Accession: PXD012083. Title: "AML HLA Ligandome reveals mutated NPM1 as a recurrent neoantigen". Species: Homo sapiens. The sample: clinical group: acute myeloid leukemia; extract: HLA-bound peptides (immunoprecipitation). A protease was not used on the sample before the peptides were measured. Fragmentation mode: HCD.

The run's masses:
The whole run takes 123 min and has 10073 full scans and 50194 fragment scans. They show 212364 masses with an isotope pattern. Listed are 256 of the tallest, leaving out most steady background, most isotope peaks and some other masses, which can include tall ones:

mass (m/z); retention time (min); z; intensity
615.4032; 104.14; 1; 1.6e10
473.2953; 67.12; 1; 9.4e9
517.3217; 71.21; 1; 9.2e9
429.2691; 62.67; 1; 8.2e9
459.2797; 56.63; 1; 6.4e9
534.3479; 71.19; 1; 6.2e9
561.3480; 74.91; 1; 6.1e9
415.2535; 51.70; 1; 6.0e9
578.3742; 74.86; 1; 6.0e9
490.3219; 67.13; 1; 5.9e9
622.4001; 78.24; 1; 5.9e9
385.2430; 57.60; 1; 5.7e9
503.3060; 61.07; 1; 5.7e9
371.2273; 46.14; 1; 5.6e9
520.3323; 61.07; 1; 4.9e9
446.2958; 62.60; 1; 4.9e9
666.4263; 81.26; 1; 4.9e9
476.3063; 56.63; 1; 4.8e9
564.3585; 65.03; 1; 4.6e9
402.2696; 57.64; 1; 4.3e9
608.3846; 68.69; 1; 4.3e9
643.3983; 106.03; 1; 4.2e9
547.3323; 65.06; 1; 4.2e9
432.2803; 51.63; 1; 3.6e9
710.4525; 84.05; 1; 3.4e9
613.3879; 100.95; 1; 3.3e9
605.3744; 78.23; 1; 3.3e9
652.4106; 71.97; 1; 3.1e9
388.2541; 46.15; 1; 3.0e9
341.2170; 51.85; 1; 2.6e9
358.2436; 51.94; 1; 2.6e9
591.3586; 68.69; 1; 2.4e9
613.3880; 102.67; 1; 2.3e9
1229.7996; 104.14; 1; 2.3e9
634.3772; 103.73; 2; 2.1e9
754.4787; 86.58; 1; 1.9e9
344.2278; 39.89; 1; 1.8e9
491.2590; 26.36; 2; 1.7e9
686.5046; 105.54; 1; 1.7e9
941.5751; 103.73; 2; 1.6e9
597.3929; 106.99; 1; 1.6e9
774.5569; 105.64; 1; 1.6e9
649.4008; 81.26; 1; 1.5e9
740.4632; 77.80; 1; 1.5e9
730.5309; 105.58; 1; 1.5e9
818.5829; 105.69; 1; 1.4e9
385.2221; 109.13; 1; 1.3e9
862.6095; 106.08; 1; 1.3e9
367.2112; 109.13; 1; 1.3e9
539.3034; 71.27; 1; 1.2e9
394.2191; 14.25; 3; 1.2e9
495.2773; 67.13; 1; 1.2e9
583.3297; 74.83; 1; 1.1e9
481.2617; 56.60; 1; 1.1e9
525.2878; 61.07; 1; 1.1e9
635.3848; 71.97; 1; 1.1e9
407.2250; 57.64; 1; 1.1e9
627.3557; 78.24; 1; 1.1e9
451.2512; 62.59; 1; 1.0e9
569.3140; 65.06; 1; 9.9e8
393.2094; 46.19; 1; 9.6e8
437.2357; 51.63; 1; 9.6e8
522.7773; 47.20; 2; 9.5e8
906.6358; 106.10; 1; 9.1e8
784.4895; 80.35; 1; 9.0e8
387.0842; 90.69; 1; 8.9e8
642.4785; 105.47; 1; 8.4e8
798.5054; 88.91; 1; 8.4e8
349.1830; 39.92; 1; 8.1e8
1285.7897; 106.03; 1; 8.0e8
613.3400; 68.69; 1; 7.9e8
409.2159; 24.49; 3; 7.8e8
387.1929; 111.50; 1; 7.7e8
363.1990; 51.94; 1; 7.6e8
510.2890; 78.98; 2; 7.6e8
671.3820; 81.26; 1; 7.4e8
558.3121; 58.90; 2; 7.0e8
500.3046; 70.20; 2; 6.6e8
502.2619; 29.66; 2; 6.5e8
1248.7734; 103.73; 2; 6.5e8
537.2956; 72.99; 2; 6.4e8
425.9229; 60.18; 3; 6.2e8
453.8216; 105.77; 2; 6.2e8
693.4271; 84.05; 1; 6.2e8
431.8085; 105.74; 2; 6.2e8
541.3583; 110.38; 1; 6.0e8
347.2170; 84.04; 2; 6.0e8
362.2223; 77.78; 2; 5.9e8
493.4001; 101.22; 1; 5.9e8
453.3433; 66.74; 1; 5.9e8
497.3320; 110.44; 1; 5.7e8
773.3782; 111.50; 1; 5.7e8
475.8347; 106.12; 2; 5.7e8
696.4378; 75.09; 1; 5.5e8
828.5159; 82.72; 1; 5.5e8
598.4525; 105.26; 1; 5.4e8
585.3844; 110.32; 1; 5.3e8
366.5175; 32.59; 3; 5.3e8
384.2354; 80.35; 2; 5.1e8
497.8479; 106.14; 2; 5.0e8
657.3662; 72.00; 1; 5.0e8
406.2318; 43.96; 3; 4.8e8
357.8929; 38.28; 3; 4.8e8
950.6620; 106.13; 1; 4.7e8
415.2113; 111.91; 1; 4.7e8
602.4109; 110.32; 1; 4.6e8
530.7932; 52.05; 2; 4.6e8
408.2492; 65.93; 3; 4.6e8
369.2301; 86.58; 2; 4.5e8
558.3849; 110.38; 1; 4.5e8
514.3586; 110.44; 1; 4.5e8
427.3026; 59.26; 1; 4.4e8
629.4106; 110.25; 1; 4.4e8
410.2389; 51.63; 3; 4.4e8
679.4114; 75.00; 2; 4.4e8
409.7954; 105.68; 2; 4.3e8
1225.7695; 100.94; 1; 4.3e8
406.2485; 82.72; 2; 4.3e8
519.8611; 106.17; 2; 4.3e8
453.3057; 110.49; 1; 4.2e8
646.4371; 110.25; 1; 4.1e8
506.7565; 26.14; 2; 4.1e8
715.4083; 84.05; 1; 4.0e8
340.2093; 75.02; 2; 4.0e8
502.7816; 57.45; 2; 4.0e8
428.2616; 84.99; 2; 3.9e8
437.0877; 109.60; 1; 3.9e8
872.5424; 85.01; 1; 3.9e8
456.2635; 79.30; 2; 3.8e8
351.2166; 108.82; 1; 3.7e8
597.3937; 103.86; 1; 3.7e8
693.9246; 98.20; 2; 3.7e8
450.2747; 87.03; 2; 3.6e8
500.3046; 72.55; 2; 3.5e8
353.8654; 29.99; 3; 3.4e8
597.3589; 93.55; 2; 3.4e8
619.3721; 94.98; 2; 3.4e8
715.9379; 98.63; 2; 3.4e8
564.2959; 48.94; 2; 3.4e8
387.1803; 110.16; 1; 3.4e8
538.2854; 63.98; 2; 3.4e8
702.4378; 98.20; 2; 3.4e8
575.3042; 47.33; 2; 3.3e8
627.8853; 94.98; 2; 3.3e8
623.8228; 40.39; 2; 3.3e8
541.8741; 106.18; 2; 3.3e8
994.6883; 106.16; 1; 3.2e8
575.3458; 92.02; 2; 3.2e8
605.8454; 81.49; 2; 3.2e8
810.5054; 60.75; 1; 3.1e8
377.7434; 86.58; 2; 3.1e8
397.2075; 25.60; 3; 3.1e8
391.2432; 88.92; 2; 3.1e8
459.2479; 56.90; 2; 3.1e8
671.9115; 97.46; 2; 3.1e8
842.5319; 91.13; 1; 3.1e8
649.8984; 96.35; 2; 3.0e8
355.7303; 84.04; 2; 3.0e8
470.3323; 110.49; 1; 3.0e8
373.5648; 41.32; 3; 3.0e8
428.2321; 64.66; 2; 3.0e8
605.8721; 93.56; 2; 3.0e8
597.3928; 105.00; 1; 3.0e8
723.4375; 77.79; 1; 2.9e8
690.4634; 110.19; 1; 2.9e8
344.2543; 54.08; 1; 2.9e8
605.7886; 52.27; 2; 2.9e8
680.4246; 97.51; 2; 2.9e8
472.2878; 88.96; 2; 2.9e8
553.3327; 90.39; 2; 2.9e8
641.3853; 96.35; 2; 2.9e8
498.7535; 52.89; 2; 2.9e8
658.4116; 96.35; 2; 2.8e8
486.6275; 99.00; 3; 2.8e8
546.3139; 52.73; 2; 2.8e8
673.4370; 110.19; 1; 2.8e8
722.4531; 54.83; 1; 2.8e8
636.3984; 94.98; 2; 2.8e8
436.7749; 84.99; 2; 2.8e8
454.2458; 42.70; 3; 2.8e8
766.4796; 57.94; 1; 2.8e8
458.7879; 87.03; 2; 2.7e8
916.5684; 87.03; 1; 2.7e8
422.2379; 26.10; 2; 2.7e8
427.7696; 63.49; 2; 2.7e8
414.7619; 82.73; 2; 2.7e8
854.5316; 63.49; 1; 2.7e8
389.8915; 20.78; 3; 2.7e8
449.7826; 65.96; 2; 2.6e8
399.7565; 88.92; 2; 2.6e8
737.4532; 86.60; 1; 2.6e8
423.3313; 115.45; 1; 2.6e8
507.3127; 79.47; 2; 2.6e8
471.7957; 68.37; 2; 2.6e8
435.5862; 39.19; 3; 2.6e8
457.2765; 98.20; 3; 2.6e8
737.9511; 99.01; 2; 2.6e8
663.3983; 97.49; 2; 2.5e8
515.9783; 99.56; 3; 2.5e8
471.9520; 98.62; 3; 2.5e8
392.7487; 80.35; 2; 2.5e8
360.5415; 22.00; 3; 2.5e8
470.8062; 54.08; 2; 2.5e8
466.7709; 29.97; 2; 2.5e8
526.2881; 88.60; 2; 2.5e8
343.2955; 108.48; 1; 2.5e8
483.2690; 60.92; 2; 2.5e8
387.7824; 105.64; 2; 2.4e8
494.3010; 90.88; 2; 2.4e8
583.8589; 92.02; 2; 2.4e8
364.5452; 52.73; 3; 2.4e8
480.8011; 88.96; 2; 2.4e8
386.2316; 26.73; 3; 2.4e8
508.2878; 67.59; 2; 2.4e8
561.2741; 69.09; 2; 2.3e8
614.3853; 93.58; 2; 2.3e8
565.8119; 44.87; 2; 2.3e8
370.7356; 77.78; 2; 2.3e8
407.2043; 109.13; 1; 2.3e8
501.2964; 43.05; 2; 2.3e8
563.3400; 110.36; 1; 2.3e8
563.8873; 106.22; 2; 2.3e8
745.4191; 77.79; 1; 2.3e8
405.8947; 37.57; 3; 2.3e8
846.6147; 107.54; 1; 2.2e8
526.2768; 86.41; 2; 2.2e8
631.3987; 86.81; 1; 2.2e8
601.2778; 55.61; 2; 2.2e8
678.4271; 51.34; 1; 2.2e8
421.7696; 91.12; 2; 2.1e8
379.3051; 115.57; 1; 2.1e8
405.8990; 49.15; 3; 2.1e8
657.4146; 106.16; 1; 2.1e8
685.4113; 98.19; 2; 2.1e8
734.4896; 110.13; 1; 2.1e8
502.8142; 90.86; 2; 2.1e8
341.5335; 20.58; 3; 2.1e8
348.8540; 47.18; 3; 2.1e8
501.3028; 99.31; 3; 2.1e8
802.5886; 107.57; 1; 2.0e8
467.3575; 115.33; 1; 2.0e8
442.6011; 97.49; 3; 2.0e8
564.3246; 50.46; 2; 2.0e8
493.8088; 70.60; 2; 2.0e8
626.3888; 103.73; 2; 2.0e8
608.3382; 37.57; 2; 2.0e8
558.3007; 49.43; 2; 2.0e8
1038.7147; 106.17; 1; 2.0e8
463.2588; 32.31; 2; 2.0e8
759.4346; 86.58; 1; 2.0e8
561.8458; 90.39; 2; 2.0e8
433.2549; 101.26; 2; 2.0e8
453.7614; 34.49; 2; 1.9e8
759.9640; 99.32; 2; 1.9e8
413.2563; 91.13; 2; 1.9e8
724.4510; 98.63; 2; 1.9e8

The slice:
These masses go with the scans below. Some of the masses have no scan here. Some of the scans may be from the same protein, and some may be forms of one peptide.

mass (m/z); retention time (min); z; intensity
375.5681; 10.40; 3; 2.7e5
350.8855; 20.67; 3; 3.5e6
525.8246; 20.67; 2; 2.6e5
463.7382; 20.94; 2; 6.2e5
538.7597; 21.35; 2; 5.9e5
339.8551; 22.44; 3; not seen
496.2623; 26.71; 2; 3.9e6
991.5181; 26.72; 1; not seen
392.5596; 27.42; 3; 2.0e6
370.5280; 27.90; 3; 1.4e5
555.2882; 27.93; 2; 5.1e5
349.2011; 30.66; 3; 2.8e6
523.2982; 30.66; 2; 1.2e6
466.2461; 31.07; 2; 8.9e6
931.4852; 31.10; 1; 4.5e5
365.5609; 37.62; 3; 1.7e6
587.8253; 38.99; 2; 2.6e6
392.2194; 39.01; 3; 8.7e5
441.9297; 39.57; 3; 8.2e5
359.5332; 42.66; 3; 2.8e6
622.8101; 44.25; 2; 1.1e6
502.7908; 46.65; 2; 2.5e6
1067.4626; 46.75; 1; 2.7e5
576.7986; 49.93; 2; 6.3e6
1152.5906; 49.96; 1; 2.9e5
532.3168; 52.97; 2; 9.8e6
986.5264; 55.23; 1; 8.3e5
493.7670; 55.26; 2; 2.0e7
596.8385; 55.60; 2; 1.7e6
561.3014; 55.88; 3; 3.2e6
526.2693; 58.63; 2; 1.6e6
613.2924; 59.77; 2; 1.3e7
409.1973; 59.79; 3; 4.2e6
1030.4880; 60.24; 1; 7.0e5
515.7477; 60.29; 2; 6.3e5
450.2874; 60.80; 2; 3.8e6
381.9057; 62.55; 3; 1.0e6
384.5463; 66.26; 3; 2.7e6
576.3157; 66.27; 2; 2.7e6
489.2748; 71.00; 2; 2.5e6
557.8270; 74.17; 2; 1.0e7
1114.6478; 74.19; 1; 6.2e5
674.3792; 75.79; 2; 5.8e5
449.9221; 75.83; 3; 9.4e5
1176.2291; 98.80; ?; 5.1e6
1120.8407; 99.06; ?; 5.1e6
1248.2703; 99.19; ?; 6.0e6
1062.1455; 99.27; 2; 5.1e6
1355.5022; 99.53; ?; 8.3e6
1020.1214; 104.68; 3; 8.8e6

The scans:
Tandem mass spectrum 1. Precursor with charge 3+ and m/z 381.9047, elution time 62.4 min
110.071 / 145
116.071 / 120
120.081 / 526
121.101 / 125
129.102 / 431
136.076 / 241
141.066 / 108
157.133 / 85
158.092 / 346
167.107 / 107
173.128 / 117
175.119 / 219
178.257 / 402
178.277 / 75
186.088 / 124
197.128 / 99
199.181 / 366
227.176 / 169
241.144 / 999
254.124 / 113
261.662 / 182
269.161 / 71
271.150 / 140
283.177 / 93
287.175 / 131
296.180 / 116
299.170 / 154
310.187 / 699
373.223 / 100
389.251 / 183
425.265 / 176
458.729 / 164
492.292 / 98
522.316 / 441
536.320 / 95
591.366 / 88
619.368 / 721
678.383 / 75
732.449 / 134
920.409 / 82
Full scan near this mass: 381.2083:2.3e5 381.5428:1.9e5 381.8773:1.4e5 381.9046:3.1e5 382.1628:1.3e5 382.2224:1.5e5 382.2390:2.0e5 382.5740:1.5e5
Fragment ions:
- y5, 619.368
- y5²⁺, 310.187
- y4, 522.316
- a2, 158.092
- y1, 175.119
- y4²⁺, 261.662
- y3, 425.265
- b3, 299.170
- Imm-H, 110.071
- y6, 732.449
- b2, 186.088
Possible peptides:
#1 NAILIPPHLR (confidence 99%)
Protein: Glycogen synthase kinase-3 alpha (GSK3A, P49840)

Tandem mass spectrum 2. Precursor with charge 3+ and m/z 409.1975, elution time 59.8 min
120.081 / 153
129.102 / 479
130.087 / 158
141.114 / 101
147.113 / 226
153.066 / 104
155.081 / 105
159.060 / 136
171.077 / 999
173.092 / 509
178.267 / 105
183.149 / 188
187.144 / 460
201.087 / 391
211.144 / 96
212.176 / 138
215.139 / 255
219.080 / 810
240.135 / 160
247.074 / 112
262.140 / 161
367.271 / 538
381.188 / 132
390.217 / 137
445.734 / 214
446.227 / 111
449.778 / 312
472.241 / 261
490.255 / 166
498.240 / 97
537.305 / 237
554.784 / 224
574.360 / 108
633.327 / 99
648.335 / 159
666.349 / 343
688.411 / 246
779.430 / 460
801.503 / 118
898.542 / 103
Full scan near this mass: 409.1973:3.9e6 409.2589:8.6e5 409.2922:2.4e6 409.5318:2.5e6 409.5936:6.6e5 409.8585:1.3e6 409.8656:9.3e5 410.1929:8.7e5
Fragment ions:
- a2, 219.080
- y1-H2O, 129.102
- y6, 779.430
- y5, 666.349
- y4, 537.305
- y1, 147.113
- y7-H2O²⁺, 445.734
- y8²⁺, 490.255
- y2, 262.140
- y5-H2O, 648.335
- y1-NH3, 130.087
- Imm-F, 120.081
- y6²⁺, 390.217
- b2, 247.074
- y7-NH3²⁺, 446.227
Possible peptides:
#1 DMAEIEKFDK (confidence 99%)
Protein: Thymosin beta-4 (TMSB4X, P62328)

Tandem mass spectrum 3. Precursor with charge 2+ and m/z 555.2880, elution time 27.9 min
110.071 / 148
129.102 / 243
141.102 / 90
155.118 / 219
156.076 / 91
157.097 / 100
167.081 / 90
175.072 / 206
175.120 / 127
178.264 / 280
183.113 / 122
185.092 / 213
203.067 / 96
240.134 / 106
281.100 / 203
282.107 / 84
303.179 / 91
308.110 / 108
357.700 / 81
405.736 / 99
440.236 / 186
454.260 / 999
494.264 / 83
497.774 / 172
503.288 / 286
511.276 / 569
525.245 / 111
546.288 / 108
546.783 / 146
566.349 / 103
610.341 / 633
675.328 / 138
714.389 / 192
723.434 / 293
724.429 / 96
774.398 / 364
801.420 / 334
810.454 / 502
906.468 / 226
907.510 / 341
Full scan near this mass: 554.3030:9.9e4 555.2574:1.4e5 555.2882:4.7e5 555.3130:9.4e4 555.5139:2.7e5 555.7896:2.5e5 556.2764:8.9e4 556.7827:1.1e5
Fragment ions:
- y8²⁺, 454.260
- y5, 610.341
- y4, 511.276
- y7, 810.454
- y8, 907.510
- y6, 723.434
- internal-SP, 185.092
- a2, 175.072
- y3, 440.236
- y9²⁺, 497.774
- Imm-H, 110.071
- parent-NH3²⁺, 546.783
- y1, 175.120
- parent-H2O²⁺, 546.288
- internal-SP-CO, 157.097
- y7²⁺, 405.736
- b2, 203.067
- y2, 303.179
- internal-SP-H2O, 167.081
- b3-H2O, 282.107
Possible peptides:
#1 DSPSLVAHQR (confidence 99%)
Protein: Zinc finger protein 7 (ZNF7, P17097)

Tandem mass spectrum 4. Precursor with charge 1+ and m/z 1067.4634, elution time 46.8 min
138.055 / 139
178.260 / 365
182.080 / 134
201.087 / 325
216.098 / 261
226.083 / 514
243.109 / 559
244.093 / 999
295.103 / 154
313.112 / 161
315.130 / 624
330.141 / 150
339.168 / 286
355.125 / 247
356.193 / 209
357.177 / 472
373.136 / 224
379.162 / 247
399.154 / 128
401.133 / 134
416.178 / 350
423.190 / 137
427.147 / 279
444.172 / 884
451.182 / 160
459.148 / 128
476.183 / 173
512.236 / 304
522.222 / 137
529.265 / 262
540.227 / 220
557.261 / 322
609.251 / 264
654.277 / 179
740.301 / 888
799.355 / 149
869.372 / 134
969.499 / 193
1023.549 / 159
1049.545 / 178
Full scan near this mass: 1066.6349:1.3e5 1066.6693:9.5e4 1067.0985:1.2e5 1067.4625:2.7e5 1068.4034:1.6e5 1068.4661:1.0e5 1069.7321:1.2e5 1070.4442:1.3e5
Fragment ions:
- b4, 444.172
- b3, 315.130
- internal-NEL, 357.177
- a4, 416.178
- b2, 201.087
- b5, 557.261
- internal-NEL-H2O, 339.168
- b4-NH3, 427.147
- a5, 529.265
- y3-H2O, 379.162
- internal-ENE-H2O, 355.125
- internal-ENE, 373.136
- b5-NH3, 540.227
- internal-LNQ, 356.193
- b6-NH3, 654.277
- internal-NQS, 330.141
- b7, 799.355
- y1, 182.080
- b8-NH3, 869.372
Possible peptides:
#1 AENELNQSY (confidence 99%)
Protein: Importin-8 (IPO8, O15397)

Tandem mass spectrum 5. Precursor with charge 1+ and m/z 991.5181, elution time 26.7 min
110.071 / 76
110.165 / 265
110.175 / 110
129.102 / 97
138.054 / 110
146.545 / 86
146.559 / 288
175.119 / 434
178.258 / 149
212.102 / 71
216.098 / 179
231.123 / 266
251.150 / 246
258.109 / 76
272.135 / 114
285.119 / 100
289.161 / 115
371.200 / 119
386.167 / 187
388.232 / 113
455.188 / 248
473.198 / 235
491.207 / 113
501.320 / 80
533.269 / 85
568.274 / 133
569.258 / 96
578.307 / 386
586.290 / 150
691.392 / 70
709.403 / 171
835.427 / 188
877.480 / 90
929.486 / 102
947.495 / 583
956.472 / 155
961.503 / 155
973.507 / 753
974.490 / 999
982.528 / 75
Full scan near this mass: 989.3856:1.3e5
Fragment ions:
- parent-NH3, 974.490
- parent-H2O, 973.507
- y1, 175.119
- b5-H2O, 473.198
- b4-H2O, 386.167
- b2, 216.098
- b6-H2O, 586.290
- y2, 289.161
- b5, 491.207
- y3, 388.232
- y8, 877.480
- y4, 501.320
Possible peptides:
#1 NTSTSIVNR (confidence 99%)
Protein: Zinc fingers and homeoboxes protein 1 (ZHX1, Q9UKY1)

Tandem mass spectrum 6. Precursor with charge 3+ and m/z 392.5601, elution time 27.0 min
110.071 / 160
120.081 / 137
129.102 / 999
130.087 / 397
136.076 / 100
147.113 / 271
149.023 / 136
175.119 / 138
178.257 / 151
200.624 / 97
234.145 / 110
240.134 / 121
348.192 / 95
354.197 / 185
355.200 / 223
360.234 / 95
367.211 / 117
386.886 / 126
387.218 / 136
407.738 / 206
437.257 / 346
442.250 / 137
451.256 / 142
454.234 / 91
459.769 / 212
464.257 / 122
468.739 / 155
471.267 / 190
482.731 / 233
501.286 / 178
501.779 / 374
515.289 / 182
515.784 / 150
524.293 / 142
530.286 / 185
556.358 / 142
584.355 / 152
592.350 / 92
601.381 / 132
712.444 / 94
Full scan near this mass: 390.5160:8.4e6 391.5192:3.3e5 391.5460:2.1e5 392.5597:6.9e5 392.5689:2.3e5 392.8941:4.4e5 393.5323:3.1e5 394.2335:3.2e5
Fragment ions: no ion series assigned
Possible peptides: not identified

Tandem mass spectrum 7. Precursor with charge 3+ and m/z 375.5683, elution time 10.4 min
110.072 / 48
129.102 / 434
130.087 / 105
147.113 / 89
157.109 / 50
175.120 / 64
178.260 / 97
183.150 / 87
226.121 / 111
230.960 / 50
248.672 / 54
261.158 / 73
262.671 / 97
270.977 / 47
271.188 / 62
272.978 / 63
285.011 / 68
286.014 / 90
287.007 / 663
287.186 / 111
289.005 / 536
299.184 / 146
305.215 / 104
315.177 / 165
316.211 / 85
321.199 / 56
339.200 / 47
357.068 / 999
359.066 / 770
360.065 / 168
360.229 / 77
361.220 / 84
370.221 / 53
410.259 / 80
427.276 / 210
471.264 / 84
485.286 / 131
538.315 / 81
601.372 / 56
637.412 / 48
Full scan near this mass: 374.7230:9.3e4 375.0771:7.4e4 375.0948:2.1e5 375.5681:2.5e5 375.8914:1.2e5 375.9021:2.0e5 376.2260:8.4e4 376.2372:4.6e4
Fragment ions:
- y1-H2O, 129.102
- b4, 427.276
- b3, 299.184
- y1-NH3, 130.087
- b5²⁺, 262.671
- y1, 147.113
- y4-NH3, 471.264
- b4-NH3, 410.259
- y3, 360.229
- y2, 261.158
- a3, 271.188
- y5, 601.372
- b6, 637.412
Possible peptides:
#1 RAAKPLQVNK (confidence 99%)
Protein: Serine/threonine-protein kinase VRK3 (VRK3, Q8IV63)

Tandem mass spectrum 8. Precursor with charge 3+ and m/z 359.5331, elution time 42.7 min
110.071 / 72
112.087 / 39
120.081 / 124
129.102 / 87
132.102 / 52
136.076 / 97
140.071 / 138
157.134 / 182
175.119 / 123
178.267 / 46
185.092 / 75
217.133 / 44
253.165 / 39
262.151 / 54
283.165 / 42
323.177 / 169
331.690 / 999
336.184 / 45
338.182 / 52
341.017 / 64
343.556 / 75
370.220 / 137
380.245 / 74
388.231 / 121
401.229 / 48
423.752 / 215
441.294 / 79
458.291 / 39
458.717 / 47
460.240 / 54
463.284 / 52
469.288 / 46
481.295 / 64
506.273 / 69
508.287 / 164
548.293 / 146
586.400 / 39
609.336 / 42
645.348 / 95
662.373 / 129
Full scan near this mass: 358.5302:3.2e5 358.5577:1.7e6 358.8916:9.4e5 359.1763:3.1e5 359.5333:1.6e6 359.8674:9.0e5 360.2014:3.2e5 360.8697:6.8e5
Fragment ions:
- y5²⁺, 331.690
- y7²⁺, 423.752
- y5-NH3²⁺, 323.177
- y4-NH3, 548.293
- y5, 662.373
- Imm-F, 120.081
- y1, 175.119
- y6²⁺, 388.231
- y5-NH3, 645.348
- y2, 262.151
- y3-NH3, 401.229
- y4²⁺, 283.165
- Imm-R-NH3, 112.087
Possible peptides:
#1 ETAIPFRSR (confidence 99%)
Protein: Poly(A) RNA polymerase, mitochondrial (MTPAP, Q9NVV4)

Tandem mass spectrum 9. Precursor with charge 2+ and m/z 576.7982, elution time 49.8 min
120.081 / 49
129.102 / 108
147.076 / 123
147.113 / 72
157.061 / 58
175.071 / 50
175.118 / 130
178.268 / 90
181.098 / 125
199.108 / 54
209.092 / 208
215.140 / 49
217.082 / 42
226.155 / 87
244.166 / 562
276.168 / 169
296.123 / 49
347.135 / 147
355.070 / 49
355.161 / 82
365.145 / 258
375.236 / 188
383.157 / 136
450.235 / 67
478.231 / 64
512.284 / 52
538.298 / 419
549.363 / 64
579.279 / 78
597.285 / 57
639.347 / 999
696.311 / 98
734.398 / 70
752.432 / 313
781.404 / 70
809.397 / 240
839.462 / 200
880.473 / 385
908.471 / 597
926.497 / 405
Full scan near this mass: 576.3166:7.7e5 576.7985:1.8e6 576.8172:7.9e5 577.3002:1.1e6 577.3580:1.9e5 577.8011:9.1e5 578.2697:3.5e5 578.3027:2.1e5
Fragment ions:
- y5, 639.347
- y4, 538.298
- y8, 926.497
- y6, 752.432
- b2-H2O, 209.092
- y7, 839.462
- y3, 375.236
- y2, 276.168
- b4-H2O, 383.157
- y1, 175.118
- internal-SS-CO, 147.076
- internal-SS-H2O, 157.061
- b6-H2O, 597.285
- a2, 199.108
- y9²⁺, 512.284
- internal-SS, 175.071
- internal-LT, 215.140
- b3-H2O, 296.123
Possible peptides:
#1 EPSSLTYVTR (confidence 99%)
Protein: DNA polymerase epsilon catalytic subunit A (POLE, Q07864)

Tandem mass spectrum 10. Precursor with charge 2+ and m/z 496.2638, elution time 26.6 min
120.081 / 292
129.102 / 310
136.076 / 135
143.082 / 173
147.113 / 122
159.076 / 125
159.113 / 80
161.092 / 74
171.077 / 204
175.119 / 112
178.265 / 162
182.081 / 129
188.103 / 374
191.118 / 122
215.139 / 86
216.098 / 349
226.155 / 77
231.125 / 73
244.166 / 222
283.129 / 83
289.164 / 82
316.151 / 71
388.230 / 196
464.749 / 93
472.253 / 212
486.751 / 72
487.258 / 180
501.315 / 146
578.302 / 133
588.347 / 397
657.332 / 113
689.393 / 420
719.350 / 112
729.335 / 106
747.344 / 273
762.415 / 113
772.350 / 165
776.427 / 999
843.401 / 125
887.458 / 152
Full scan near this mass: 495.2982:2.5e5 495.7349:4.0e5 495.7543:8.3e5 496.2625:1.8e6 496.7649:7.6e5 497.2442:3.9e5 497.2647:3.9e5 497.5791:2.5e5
Same neutral mass as scan 5, at another charge and at about the same time. The peaks in common include scan 5's b2, y1, y2, y3 and y4.
Fragment ions:
- y7, 776.427
- y6, 689.393
- y5, 588.347
- a2, 188.103
- b2, 216.098
- y3, 388.230
- parent-H2O²⁺, 487.258
- y4, 501.315
- y1, 175.119
- y2, 289.164
Possible peptides:
#1 NTSTSIVNR (confidence 99%)
Protein: Zinc fingers and homeoboxes protein 1 (ZHX1, Q9UKY1)

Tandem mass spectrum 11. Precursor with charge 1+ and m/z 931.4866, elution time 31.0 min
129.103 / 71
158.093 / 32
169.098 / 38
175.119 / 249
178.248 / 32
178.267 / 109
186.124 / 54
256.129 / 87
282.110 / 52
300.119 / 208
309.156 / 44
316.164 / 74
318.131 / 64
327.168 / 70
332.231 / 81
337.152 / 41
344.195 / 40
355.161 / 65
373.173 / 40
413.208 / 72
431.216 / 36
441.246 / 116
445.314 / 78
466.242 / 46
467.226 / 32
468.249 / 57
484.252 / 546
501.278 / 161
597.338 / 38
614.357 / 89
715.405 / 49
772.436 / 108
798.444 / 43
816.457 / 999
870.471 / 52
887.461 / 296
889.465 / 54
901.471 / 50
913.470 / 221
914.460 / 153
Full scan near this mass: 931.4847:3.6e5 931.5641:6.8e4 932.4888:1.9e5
Fragment ions:
- y8, 816.457
- y5-NH3, 484.252
- y1, 175.119
- parent-H2O, 913.470
- y5, 501.278
- parent-NH3, 914.460
- y6, 614.357
- internal-PAS, 256.129
- b4-H2O, 413.208
- internal-PASA, 327.168
- b3, 318.131
- y7, 715.405
- y8-H2O, 798.444
- y6-NH3, 597.338
- internal-PA, 169.098
- b4, 431.216
Possible peptides:
#1 DTTLPASAR (confidence 99%)
Protein: Hyaluronan mediated motility receptor (HMMR, O75330)

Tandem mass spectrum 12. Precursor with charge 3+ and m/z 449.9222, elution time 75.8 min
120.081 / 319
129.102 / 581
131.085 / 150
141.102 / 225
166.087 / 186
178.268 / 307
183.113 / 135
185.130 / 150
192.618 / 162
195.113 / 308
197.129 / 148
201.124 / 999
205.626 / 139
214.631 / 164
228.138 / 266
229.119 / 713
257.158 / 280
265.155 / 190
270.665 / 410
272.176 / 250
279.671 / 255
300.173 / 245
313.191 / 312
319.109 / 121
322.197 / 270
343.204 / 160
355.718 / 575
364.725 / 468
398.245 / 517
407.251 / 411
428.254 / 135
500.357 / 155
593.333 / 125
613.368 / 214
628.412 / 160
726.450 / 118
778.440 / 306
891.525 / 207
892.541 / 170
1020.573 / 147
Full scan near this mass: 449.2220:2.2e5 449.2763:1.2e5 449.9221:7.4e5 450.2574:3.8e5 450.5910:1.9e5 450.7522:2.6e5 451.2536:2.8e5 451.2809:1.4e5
Fragment ions:
- a2, 201.124
- b2, 229.119
- Imm-F, 120.081
- y7, 778.440
- y8, 891.525
- y1, 166.087
- y9, 1020.573
- internal-EIGK, 428.254
- y5, 593.333
Possible peptides:
#1 VEVEIGKEGLKF (confidence 99%)
Protein: Metal transporter CNNM3 (CNNM3, Q8NE01)

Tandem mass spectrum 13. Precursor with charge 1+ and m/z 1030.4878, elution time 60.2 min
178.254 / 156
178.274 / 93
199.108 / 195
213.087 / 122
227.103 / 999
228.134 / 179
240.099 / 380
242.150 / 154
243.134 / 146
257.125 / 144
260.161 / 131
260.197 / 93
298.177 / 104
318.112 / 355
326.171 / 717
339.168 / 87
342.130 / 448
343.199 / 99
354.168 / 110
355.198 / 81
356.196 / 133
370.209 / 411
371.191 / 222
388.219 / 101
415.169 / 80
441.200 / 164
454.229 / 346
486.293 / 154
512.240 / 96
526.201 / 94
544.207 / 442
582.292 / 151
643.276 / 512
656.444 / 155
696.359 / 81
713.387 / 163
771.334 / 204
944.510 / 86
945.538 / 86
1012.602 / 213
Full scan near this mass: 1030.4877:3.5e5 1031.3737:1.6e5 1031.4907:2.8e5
Fragment ions:
- internal-PEV, 326.171
- b6, 643.276
- internal-DPE, 342.130
- b5, 544.207
- y3-H2O, 370.209
- b3, 318.112
- internal-PEVQ, 454.229
- b7, 771.334
- internal-DPEV, 441.200
- y6, 713.387
- y2-H2O, 242.150
- internal-PEVQQ, 582.292
- internal-VQQ, 356.196
- y2, 260.161
- y3, 388.219
- b5-H2O, 526.201
- y6-NH3, 696.359
- b4, 415.169
Possible peptides:
#1 MADPEVQQI (confidence 99%)
Protein: Stress-induced-phosphoprotein 1 (STIP1, P31948)

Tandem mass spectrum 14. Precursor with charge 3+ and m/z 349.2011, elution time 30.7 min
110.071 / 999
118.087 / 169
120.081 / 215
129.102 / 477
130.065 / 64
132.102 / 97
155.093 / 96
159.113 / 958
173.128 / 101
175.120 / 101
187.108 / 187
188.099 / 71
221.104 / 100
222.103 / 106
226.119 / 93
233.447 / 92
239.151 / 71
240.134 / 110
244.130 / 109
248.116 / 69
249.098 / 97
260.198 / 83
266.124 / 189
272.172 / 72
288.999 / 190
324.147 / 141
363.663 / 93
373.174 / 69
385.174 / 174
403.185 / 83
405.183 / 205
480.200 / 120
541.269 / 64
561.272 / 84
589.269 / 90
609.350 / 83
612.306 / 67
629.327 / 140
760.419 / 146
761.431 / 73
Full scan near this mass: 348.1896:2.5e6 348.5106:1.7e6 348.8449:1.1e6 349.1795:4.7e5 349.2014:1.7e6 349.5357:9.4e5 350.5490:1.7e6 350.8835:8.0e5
Fragment ions:
- a2, 159.113
- b2, 187.108
- y6, 760.419
- y1, 132.102
- y2, 260.198
- internal-DKE, 373.174
Possible peptides:
#1 VSVDKEQKL (confidence 98%)
Protein: Protein Mis18-alpha (MIS18A, Q9NYP9)

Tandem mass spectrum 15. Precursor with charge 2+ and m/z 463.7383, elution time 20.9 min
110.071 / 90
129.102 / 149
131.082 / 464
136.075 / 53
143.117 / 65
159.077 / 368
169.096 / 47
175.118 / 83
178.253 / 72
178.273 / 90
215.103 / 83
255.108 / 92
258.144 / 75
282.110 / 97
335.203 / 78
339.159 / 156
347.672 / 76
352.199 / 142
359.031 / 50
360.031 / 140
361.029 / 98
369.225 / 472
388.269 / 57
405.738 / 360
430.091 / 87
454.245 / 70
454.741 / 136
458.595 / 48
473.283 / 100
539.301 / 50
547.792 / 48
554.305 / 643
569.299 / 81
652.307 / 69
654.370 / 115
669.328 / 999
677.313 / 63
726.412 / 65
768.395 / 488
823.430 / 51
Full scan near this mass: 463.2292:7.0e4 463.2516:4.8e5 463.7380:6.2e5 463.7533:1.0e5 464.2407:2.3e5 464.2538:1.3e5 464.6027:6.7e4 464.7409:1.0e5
Fragment ions:
- y6, 669.328
- y5, 554.305
- y7, 768.395
- y3, 369.225
- a2, 131.082
- b2, 159.077
- y3-NH3, 352.199
- y1, 175.118
- internal-VD, 215.103
- b3, 258.144
- y6-NH3, 652.307
Possible peptides:
#1 SAVDGQPPR (confidence 99%)
Protein: Chondroitin sulfate synthase 1 (CHSY1, Q86X52)

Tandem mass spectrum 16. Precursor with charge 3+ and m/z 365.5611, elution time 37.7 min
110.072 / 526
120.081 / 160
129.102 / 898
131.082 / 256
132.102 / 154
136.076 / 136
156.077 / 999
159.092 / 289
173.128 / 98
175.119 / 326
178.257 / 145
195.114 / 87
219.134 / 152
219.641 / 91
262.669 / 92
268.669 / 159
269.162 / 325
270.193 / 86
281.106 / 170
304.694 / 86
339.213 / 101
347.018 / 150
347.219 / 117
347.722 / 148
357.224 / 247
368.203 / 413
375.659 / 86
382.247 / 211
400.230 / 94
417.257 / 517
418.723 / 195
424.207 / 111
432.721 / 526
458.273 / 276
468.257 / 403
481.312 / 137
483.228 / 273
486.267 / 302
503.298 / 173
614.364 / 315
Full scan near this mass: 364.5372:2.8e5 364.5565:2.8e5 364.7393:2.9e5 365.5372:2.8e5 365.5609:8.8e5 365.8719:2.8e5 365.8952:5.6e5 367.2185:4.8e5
Fragment ions:
- y1, 156.077
- Imm-H, 110.072
- b4-H2O, 468.257
- y2, 269.162
- b5, 614.364
- b4, 486.267
- a4, 458.273
- b3, 357.224
- y3, 382.247
- y4, 481.312
- b3-H2O, 339.213
- b2, 270.193
Possible peptides:
#1 RISEKVLLH (confidence 99%)
Protein: Metal transporter CNNM3 (CNNM3, Q8NE01)

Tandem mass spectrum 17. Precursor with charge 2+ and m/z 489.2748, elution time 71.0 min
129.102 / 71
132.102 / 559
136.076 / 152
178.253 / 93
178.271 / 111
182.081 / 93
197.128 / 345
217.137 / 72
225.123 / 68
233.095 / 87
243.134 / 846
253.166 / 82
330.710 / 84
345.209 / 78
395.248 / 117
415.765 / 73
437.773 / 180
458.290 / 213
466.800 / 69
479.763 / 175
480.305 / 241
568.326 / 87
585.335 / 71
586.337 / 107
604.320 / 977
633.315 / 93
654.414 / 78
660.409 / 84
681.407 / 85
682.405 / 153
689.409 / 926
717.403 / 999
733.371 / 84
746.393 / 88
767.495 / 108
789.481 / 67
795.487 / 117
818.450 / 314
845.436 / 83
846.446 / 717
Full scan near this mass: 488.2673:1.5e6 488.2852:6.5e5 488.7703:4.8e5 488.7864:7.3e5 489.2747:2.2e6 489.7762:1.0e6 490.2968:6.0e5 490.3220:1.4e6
Fragment ions:
- b6, 717.403
- b5, 604.320
- a6, 689.409
- y2-H2O, 243.134
- b7, 846.446
- y1, 132.102
- a7, 818.450
- Imm-Y, 136.076
- b2-NH3, 253.166
Possible peptides:
#1 IRNYGIEL (confidence 80%)
Protein: Methylenetetrahydrofolate reductase (NADPH) (MTHFR, P42898), if the peptide is right

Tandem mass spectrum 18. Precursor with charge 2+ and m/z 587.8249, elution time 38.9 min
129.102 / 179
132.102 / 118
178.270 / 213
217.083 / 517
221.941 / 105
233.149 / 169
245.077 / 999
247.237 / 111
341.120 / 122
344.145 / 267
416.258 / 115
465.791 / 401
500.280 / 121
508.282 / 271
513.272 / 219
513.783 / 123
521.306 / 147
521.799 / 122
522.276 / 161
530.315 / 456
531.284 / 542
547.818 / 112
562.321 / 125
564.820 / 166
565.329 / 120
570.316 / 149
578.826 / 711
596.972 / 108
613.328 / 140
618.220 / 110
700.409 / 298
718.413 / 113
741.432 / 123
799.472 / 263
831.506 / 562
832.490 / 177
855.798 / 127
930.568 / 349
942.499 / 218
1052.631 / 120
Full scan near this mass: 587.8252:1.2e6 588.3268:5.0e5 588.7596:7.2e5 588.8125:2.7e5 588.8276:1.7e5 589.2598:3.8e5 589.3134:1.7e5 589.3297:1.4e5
Fragment ions:
- b2, 245.077
- parent-H2O²⁺, 578.826
- y8, 831.506
- a2, 217.083
- y10²⁺, 530.315
- y9²⁺, 465.791
- y9, 930.568
- y7-H2O, 700.409
- b3, 344.145
- b10-H2O²⁺, 513.272
- b9, 942.499
- y2, 233.149
- b10²⁺, 522.276
- y10-H2O²⁺, 521.306
- b5, 613.328
- y6, 562.321
- b6, 741.432
- y10-NH3²⁺, 521.799
- y1, 132.102
- y8²⁺, 416.258
- y7, 718.413
Possible peptides:
#1 DEVLRKGSGTL (confidence 99%)
Protein: DNA polymerase epsilon catalytic subunit A (POLE, Q07864)

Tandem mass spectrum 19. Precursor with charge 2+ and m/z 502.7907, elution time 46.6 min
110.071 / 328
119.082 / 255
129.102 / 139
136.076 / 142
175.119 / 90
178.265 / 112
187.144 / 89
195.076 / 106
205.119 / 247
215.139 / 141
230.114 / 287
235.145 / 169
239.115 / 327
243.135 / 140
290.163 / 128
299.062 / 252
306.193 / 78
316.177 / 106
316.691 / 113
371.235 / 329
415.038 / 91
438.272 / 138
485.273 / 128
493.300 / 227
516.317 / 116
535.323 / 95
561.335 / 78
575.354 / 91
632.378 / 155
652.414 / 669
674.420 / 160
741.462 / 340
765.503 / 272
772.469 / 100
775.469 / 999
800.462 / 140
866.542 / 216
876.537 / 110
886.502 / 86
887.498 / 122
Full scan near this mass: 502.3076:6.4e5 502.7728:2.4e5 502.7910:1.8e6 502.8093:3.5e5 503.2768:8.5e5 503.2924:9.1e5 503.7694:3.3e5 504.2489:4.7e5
Fragment ions:
- y7, 775.469
- b2, 230.114
- y2, 205.119
- y6, 674.420
- b7, 800.462
- b8, 887.498
- a7, 772.469
- y8-NH3, 886.502
- y5, 561.335
Possible peptides:
#1 TQTIRTVSV (confidence 99%)
Protein: Microtubule cross-linking factor 2 (MTCL2, O94964)

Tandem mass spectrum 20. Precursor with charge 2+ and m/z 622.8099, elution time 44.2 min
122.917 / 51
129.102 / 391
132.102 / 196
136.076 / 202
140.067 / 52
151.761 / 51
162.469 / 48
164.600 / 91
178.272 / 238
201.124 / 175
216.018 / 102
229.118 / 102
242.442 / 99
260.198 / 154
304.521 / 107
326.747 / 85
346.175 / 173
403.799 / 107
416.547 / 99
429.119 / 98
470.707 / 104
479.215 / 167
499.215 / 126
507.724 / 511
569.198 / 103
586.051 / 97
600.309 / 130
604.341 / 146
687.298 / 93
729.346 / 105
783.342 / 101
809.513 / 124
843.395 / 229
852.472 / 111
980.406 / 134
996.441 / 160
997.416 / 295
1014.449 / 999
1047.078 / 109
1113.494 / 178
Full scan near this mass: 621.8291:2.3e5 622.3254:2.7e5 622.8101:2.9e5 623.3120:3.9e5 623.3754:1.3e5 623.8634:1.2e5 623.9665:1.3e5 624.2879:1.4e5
Fragment ions:
- b9, 1014.449
- b9²⁺, 507.724
- b9-NH3, 997.416
- b7, 843.395
- y1, 132.102
- internal-ID-CO, 201.124
- b8²⁺, 479.215
- b9-H2O, 996.441
- b5, 600.309
- b9-NH3²⁺, 499.215
- b6, 729.346
- b8-NH3²⁺, 470.707
- internal-ID, 229.118
Possible peptides:
#1 KIDENENNGVL (confidence 98%)
Protein: DDB1- and CUL4-associated factor 8 (DCAF8, Q5TAQ9)

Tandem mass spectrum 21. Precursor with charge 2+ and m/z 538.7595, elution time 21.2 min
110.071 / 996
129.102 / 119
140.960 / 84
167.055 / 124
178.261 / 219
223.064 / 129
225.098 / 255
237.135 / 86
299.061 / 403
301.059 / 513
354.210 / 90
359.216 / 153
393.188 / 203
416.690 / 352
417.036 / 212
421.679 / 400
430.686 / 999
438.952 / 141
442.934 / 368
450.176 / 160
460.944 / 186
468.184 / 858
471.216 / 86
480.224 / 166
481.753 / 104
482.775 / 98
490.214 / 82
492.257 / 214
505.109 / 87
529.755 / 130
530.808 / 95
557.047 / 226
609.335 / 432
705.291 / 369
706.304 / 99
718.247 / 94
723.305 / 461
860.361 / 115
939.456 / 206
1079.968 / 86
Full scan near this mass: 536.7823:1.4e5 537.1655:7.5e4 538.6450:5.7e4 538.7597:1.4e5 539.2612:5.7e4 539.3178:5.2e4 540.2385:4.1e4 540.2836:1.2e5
Fragment ions:
- b8²⁺, 430.686
- Imm-H, 110.071
- b4, 468.184
- b7, 723.305
- y6, 609.335
- b8-H2O²⁺, 421.679
- b7-H2O, 705.291
- b2, 225.098
- internal-PGTHV, 492.257
- y9, 939.456
- internal-PGTH, 393.188
- b9²⁺, 480.224
- b4-H2O, 450.176
- parent-H2O²⁺, 529.755
- b8, 860.361
- y3, 354.210
- internal-HV, 237.135
- b9-H2O²⁺, 471.216
Possible peptides:
#1 HSQDPGTHVV (confidence 99%)
Protein: Nucleolar protein 11 (NOL11, Q9H8H0)

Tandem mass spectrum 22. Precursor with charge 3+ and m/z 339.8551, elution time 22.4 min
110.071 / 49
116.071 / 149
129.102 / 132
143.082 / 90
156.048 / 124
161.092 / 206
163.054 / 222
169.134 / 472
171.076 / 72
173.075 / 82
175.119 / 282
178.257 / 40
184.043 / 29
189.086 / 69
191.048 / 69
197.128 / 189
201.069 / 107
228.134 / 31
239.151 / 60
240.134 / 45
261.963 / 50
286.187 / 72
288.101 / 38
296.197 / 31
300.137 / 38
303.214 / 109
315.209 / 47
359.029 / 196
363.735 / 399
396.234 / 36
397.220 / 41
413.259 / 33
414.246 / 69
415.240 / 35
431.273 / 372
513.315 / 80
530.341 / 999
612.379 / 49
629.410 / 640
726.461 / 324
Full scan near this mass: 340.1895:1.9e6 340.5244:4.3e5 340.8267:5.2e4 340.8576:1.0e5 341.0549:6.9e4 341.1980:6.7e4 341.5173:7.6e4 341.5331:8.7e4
Fragment ions:
- y4, 530.341
- y5, 629.410
- internal-PV-CO, 169.134
- y6²⁺, 363.735
- y3, 431.273
- y6, 726.461
- y1, 175.119
- internal-SC-CO, 163.054
- a2, 161.092
- internal-PV, 197.128
- y2, 303.214
- internal-CP, 201.069
- internal-CP-CO, 173.075
- y4-NH3, 513.315
- b2-H2O, 171.076
- y2-NH3, 286.187
- b2, 189.086
- y3-NH3, 414.246
- internal-SC, 191.048
- y5-NH3, 612.379
- y5²⁺, 315.209
- internal-CPV, 300.137
- internal-SCP, 288.101
- y7²⁺, 415.240
- y3-H2O, 413.259
- internal-PVV, 296.197
- internal-VQ, 228.134
Possible peptides:
#1 TSCPVVQKR (confidence 99%)
Protein: Nucleolar protein 11 (NOL11, Q9H8H0)

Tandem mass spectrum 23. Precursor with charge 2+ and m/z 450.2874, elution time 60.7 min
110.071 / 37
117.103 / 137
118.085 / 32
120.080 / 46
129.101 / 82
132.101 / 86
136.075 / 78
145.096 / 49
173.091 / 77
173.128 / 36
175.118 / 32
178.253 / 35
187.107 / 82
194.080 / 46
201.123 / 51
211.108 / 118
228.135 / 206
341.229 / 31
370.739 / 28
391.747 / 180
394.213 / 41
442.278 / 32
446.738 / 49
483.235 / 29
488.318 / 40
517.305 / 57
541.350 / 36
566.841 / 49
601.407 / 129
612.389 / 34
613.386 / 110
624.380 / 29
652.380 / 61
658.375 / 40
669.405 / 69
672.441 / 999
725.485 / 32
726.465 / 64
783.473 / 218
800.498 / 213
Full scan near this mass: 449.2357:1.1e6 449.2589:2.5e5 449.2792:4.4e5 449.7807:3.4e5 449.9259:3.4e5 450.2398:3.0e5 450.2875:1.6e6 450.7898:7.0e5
Fragment ions:
- y6, 672.441
- y7-NH3, 783.473
- y7, 800.498
- b2, 228.135
- y7-H2O²⁺, 391.747
- y5, 601.407
- b2-NH3, 211.108
- y1, 132.101
- b6, 669.405
- b6-NH3, 652.380
- internal-TV, 201.123
- y4, 488.318
- internal-TV-CO, 173.128
- internal-ALRT, 442.278
- internal-ALR, 341.229
Possible peptides:
#1 VQALRTVL (confidence 98%)
Protein: Protein arginine N-methyltransferase 7 (PRMT7, Q9NVM4)

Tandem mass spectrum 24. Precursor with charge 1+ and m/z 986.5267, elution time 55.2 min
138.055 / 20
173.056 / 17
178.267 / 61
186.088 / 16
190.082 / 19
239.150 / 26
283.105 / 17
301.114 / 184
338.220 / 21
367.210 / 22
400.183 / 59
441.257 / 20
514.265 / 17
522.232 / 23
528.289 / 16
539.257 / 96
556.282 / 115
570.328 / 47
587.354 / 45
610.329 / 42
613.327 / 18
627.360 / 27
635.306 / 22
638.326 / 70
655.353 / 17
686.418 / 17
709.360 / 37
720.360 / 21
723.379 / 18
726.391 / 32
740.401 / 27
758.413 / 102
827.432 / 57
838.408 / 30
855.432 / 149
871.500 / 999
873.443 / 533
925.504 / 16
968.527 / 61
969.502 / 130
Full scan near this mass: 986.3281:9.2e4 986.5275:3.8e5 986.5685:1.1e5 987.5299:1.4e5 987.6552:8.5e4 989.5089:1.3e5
Fragment ions:
- y8, 871.500
- b3, 301.114
- b8, 855.432
- parent-NH3, 969.502
- b5, 556.282
- b5-NH3, 539.257
- b6-NH3, 638.326
- b4, 400.183
- a8, 827.432
- y5-NH3, 570.328
- y5, 587.354
- b7-NH3, 709.360
- b7, 726.391
- b8-NH3, 838.408
- a6, 627.360
- internal-GQVR, 441.257
- b6, 655.353
- y6, 686.418
- b2, 173.056
- internal-GQ, 186.088
- a5, 528.289
Possible peptides:
#1 DGQVRVAEL (confidence 99%)
Protein: DDB1- and CUL4-associated factor 8 (DCAF8, Q5TAQ9) (or a close relative)

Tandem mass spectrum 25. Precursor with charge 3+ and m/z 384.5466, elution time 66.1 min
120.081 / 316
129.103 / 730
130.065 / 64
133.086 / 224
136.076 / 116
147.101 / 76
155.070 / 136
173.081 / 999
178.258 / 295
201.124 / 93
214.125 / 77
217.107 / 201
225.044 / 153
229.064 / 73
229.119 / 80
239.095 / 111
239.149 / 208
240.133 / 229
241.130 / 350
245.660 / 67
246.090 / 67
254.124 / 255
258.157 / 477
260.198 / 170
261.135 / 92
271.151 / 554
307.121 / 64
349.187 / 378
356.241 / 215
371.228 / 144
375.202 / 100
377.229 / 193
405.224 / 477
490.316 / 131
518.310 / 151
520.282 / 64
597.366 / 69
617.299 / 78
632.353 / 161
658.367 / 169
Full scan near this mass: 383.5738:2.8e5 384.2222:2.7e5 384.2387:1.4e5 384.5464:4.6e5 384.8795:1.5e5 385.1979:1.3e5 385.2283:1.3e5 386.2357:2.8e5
Fragment ions:
- b2, 258.157
- b3, 405.224
- b2-NH3, 241.130
- Imm-F, 120.081
- a3, 377.229
- y2, 260.198
- b5, 632.353
- b4, 518.310
- y3-H2O, 371.228
- a4, 490.316
- internal-FLN, 375.202
- y5-NH3, 617.299
- y4, 520.282
Possible peptides:
#1 TRFLNMEKL (confidence 99%)
Protein: Transcription initiation factor TFIID subunit 2 (TAF2, Q6P1X5)

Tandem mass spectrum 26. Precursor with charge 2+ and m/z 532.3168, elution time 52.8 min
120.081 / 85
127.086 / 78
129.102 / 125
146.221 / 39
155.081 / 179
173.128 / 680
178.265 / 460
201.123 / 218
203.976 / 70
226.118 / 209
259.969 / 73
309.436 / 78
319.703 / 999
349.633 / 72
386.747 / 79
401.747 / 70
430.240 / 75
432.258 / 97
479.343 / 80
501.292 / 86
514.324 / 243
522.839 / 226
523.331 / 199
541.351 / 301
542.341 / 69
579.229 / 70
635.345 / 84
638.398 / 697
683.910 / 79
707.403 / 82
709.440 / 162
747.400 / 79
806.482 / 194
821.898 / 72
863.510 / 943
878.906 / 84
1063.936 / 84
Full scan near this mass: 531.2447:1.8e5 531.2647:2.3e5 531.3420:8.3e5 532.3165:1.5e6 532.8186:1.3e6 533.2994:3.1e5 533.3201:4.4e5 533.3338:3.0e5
Fragment ions:
- y6²⁺, 319.703
- y9, 863.510
- y6, 638.398
- a2, 173.128
- y5, 541.351
- b2, 201.123
- internal-GPA, 226.118
- y8, 806.482
- internal-GP, 155.081
- y7, 709.440
- y9²⁺, 432.258
- internal-GP-CO, 127.086
Possible peptides:
#1 TVGPAPPGVLR (confidence 99%)
Protein: Proto-oncogene FRAT1 (FRAT1, Q92837)

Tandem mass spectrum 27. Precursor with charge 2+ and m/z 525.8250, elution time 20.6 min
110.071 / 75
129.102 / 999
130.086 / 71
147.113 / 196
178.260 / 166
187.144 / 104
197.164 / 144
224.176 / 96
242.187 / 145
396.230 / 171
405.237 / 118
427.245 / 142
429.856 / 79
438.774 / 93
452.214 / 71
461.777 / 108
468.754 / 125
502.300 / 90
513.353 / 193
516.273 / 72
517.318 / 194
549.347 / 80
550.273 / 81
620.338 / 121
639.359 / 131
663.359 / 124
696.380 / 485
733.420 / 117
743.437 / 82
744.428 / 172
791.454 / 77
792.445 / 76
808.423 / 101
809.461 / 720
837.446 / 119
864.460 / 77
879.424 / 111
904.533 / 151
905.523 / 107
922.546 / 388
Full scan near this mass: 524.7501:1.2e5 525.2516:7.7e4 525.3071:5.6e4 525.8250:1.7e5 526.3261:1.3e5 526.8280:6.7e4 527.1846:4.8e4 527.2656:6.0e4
Fragment ions:
- y1-H2O, 129.102
- y7, 809.461
- y6, 696.380
- y8, 922.546
- y1, 147.113
- parent-NH3²⁺, 517.318
- b7²⁺, 396.230
- b8, 904.533
- b2, 242.187
- y5, 639.359
- y7²⁺, 405.237
- y8²⁺, 461.777
- y8-NH3, 905.523
- b2-H2O, 224.176
- y4, 502.300
- b5, 549.347
- b7, 791.454
- y7-NH3, 792.445
- Imm-H, 110.071
- y1-NH3, 130.086
Possible peptides:
#1 KLLGHQNLK (confidence 99%)
Protein: Hyaluronan mediated motility receptor (HMMR, O75330)

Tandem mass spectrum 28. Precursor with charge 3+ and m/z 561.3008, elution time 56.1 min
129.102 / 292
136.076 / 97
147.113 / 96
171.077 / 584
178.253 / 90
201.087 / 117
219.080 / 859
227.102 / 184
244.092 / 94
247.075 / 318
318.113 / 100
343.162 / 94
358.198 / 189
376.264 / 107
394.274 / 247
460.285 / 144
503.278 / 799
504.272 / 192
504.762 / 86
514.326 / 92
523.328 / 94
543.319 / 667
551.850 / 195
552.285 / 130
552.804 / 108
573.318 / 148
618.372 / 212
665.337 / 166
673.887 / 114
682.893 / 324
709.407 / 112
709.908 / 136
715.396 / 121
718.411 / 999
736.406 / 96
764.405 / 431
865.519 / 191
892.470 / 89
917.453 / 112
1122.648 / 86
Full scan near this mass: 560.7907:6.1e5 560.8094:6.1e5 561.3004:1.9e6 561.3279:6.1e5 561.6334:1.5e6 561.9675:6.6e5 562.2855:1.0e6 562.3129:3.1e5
Compared with scan 2, this peptide measures about 456.31 Da heavier. Recurring here: that scan's b2 and y1. Moved by the same mass, divided by the ion's charge: scan 2's y5 to 1122.648 (y9 here), y6²⁺ to 618.372 (y10²⁺ here), y8²⁺ to 718.411 (y12²⁺ here).
Fragment ions:
- y12²⁺, 718.411
- a2, 219.080
- y11²⁺, 682.893
- b2, 247.075
- y1-H2O, 129.102
- y10²⁺, 618.372
- y7, 865.519
- y12-NH3²⁺, 709.908
- y11-H2O²⁺, 673.887
- y12-H2O²⁺, 709.407
- b3, 318.113
- y1, 147.113
- y9, 1122.648
Possible peptides:
#1 DMAEIEKFDKSKLK (confidence 90%)
Protein: Thymosin beta-4 (TMSB4X, P62328)

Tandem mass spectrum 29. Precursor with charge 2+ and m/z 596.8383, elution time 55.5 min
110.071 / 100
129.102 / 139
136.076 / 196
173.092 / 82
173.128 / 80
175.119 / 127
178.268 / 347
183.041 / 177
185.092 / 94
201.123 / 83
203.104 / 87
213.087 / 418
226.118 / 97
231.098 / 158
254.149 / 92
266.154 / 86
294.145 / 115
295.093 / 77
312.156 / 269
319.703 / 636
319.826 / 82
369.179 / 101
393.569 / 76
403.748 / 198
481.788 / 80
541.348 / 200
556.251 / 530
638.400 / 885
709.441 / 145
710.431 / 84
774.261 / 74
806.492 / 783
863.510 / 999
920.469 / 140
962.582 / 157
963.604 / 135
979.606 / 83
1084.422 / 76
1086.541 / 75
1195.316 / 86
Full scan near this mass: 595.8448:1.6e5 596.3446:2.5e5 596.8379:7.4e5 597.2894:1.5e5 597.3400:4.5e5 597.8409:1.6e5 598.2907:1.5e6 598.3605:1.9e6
Relative to scan 26, this peptide measures about 129.04 Da heavier. Shared peaks include scan 26's y5, y6, y6²⁺, y7, y8 and y9.
Fragment ions:
- y9, 863.510
- y6, 638.400
- y8, 806.492
- y6²⁺, 319.703
- b2-H2O, 213.087
- b3-H2O, 312.156
- y5, 541.348
- y8²⁺, 403.748
- b2, 231.098
- y10, 962.582
- y7, 709.441
- y1, 175.119
- b4-H2O, 369.179
- internal-GPA, 226.118
- internal-VGP, 254.149
- a2, 203.104
- internal-TV, 201.123
- y10²⁺, 481.788
- internal-TV-CO, 173.128
Possible peptides:
#1 ETVGPAPPGVLR (confidence 99%)
Protein: Proto-oncogene FRAT1 (FRAT1, Q92837)

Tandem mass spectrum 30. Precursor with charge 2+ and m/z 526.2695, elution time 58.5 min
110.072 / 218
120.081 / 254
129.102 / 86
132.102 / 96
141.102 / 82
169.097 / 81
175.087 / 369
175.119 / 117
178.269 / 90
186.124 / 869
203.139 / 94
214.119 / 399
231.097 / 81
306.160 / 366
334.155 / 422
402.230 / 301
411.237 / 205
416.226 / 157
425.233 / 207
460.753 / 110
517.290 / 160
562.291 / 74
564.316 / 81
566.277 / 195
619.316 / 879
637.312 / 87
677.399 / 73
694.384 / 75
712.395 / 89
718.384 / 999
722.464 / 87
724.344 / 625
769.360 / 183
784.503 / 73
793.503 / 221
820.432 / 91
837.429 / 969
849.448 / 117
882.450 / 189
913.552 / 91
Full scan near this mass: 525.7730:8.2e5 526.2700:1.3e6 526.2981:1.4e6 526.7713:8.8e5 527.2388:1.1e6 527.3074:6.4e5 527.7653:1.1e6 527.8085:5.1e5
Fragment ions: no ion series assigned
Possible peptides: not identified

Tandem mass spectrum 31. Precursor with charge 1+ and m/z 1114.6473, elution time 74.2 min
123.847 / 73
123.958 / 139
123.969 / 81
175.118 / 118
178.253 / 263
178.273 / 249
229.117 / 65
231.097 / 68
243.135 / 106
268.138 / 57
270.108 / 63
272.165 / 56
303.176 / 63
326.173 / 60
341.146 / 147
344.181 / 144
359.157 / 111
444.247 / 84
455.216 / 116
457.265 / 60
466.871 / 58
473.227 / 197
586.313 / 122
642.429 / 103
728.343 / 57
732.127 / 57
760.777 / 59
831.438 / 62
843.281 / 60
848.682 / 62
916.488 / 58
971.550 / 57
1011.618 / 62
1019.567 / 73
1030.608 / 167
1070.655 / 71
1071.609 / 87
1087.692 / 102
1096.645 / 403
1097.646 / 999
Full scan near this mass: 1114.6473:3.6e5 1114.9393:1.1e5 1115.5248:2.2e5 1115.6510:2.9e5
Fragment ions:
- parent-H2O, 1096.645
- b4, 473.227
- b3, 344.181
- b5, 586.313
- y1, 175.118
- b4-H2O, 455.216
- b2, 243.135
- y5, 642.429
- y2, 303.176
- internal-ITEL, 457.265
Possible peptides:
#1 EITELILQR (confidence 99%)
Protein: Transmembrane protein with metallophosphoesterase domain (TMPPE, Q6ZT21)

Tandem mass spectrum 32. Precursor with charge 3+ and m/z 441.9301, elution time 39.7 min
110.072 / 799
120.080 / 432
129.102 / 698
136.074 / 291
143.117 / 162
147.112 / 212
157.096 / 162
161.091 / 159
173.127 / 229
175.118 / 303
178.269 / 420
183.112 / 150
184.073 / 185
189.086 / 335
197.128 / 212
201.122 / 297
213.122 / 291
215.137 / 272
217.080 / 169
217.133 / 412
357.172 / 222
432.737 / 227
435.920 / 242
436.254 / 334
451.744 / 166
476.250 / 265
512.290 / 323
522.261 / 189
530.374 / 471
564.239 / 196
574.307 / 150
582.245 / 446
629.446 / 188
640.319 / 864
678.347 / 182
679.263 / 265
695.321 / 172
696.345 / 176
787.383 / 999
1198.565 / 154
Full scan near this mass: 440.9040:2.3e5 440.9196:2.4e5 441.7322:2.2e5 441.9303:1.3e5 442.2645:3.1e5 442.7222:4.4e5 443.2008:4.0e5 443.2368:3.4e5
Fragment ions:
- Imm-H, 110.072
- y1-H2O, 129.102
- y4, 530.374
- b5, 582.245
- parent-NH3³⁺, 436.254
- parent-H2O³⁺, 435.920
- y1, 147.112
- b5-H2O, 564.239
- y5, 629.446
Possible peptides:
#1 HTVEDLVKVRK (confidence 90%)
Protein: DNA polymerase epsilon catalytic subunit A (POLE, Q07864)

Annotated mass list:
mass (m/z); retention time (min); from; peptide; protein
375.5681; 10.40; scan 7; RAAKPLQVNK; VRK3
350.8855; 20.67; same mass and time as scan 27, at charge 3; KLLGHQNLK; HMMR
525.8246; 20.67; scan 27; KLLGHQNLK; HMMR
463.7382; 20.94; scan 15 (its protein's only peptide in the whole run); SAVDGQPPR; CHSY1 (rests on one peptide)
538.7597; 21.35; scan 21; HSQDPGTHVV; NOL11
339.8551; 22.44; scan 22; TSCPVVQKR; NOL11
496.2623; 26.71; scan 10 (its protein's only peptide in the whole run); NTSTSIVNR; ZHX1 (rests on one peptide)
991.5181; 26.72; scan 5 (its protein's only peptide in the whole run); NTSTSIVNR; ZHX1 (rests on one peptide)
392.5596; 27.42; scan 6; unknown; -
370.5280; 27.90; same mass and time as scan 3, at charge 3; DSPSLVAHQR; ZNF7
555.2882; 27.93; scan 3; DSPSLVAHQR; ZNF7
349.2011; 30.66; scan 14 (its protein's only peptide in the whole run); VSVDKEQKL; MIS18A (rests on one peptide)
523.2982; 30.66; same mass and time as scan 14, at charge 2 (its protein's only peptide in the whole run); VSVDKEQKL; MIS18A (rests on one peptide)
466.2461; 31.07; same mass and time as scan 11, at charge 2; DTTLPASAR; HMMR
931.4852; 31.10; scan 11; DTTLPASAR; HMMR
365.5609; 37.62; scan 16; RISEKVLLH; CNNM3
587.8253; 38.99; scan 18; DEVLRKGSGTL; POLE
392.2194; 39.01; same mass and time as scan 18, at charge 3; DEVLRKGSGTL; POLE
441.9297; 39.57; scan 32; HTVEDLVKVRK; POLE
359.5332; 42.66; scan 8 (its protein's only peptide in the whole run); ETAIPFRSR; MTPAP (rests on one peptide)
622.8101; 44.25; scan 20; KIDENENNGVL; DCAF8
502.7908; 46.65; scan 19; TQTIRTVSV; MTCL2
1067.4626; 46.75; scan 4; AENELNQSY; IPO8
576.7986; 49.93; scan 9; EPSSLTYVTR; POLE
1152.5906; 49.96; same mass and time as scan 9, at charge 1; EPSSLTYVTR; POLE
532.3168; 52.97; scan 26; TVGPAPPGVLR; FRAT1
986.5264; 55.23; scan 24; DGQVRVAEL; DCAF8 (or a close relative)
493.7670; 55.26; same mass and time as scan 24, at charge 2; DGQVRVAEL; DCAF8 (or a close relative)
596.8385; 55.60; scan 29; ETVGPAPPGVLR; FRAT1
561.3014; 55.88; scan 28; DMAEIEKFDKSKLK; TMSB4X
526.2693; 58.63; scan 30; unknown; -
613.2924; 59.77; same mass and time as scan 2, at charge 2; DMAEIEKFDK; TMSB4X
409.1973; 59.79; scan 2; DMAEIEKFDK; TMSB4X
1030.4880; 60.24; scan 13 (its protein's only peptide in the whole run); MADPEVQQI; STIP1 (rests on one peptide)
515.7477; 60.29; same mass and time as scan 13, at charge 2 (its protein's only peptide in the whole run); MADPEVQQI; STIP1 (rests on one peptide)
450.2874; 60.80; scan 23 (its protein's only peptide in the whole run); VQALRTVL; PRMT7 (rests on one peptide)
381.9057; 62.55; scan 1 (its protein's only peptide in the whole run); NAILIPPHLR; GSK3A (rests on one peptide)
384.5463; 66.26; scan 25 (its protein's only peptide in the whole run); TRFLNMEKL; TAF2 (rests on one peptide)
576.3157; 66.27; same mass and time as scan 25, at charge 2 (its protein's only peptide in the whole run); TRFLNMEKL; TAF2 (rests on one peptide)
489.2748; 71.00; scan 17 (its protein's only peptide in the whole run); IRNYGIEL (uncertain); MTHFR, if the peptide is right (rests on one peptide)
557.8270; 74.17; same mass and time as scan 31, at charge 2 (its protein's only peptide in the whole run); EITELILQR; TMPPE (rests on one peptide)
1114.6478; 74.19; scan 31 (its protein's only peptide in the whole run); EITELILQR; TMPPE (rests on one peptide)
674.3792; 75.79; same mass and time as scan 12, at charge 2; VEVEIGKEGLKF; CNNM3
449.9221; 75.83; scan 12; VEVEIGKEGLKF; CNNM3
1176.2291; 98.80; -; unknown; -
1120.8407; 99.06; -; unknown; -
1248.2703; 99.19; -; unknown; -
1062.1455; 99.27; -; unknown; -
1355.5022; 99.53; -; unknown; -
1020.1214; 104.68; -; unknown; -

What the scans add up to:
- Scans 2 and 28: 2 peptides of Thymosin beta-4 (TMSB4X, P62328). These scans cover residues 6-19 of its 44 residues.
- Scans 9, 18 and 32: 3 peptides of DNA polymerase epsilon catalytic subunit A (POLE, Q07864). These scans cover residues 158-168, 490-500 and 915-924 of its 2286 residues.
- Scans 11 and 27: 2 peptides of Hyaluronan mediated motility receptor (HMMR, O75330). These scans cover residues 59-67 and 627-635 of its 724 residues.
- Scans 12 and 16: 2 peptides of Metal transporter CNNM3 (CNNM3, Q8NE01). These scans cover residues 515-523 and 566-577 of its 707 residues.
- Scans 20 and 24: 2 peptides of DDB1- and CUL4-associated factor 8 (DCAF8, Q5TAQ9). These scans cover residues 259-267 and 363-373 of its 597 residues. 1 of the peptides could also come from a close relative.
- Scans 21 and 22: 2 peptides of Nucleolar protein 11 (NOL11, Q9H8H0). These scans cover residues 347-356 and 576-584 of its 719 residues.
- Scans 26 and 29: 2 peptides of Proto-oncogene FRAT1 (FRAT1, Q92837). These scans cover residues 101-112 of its 279 residues.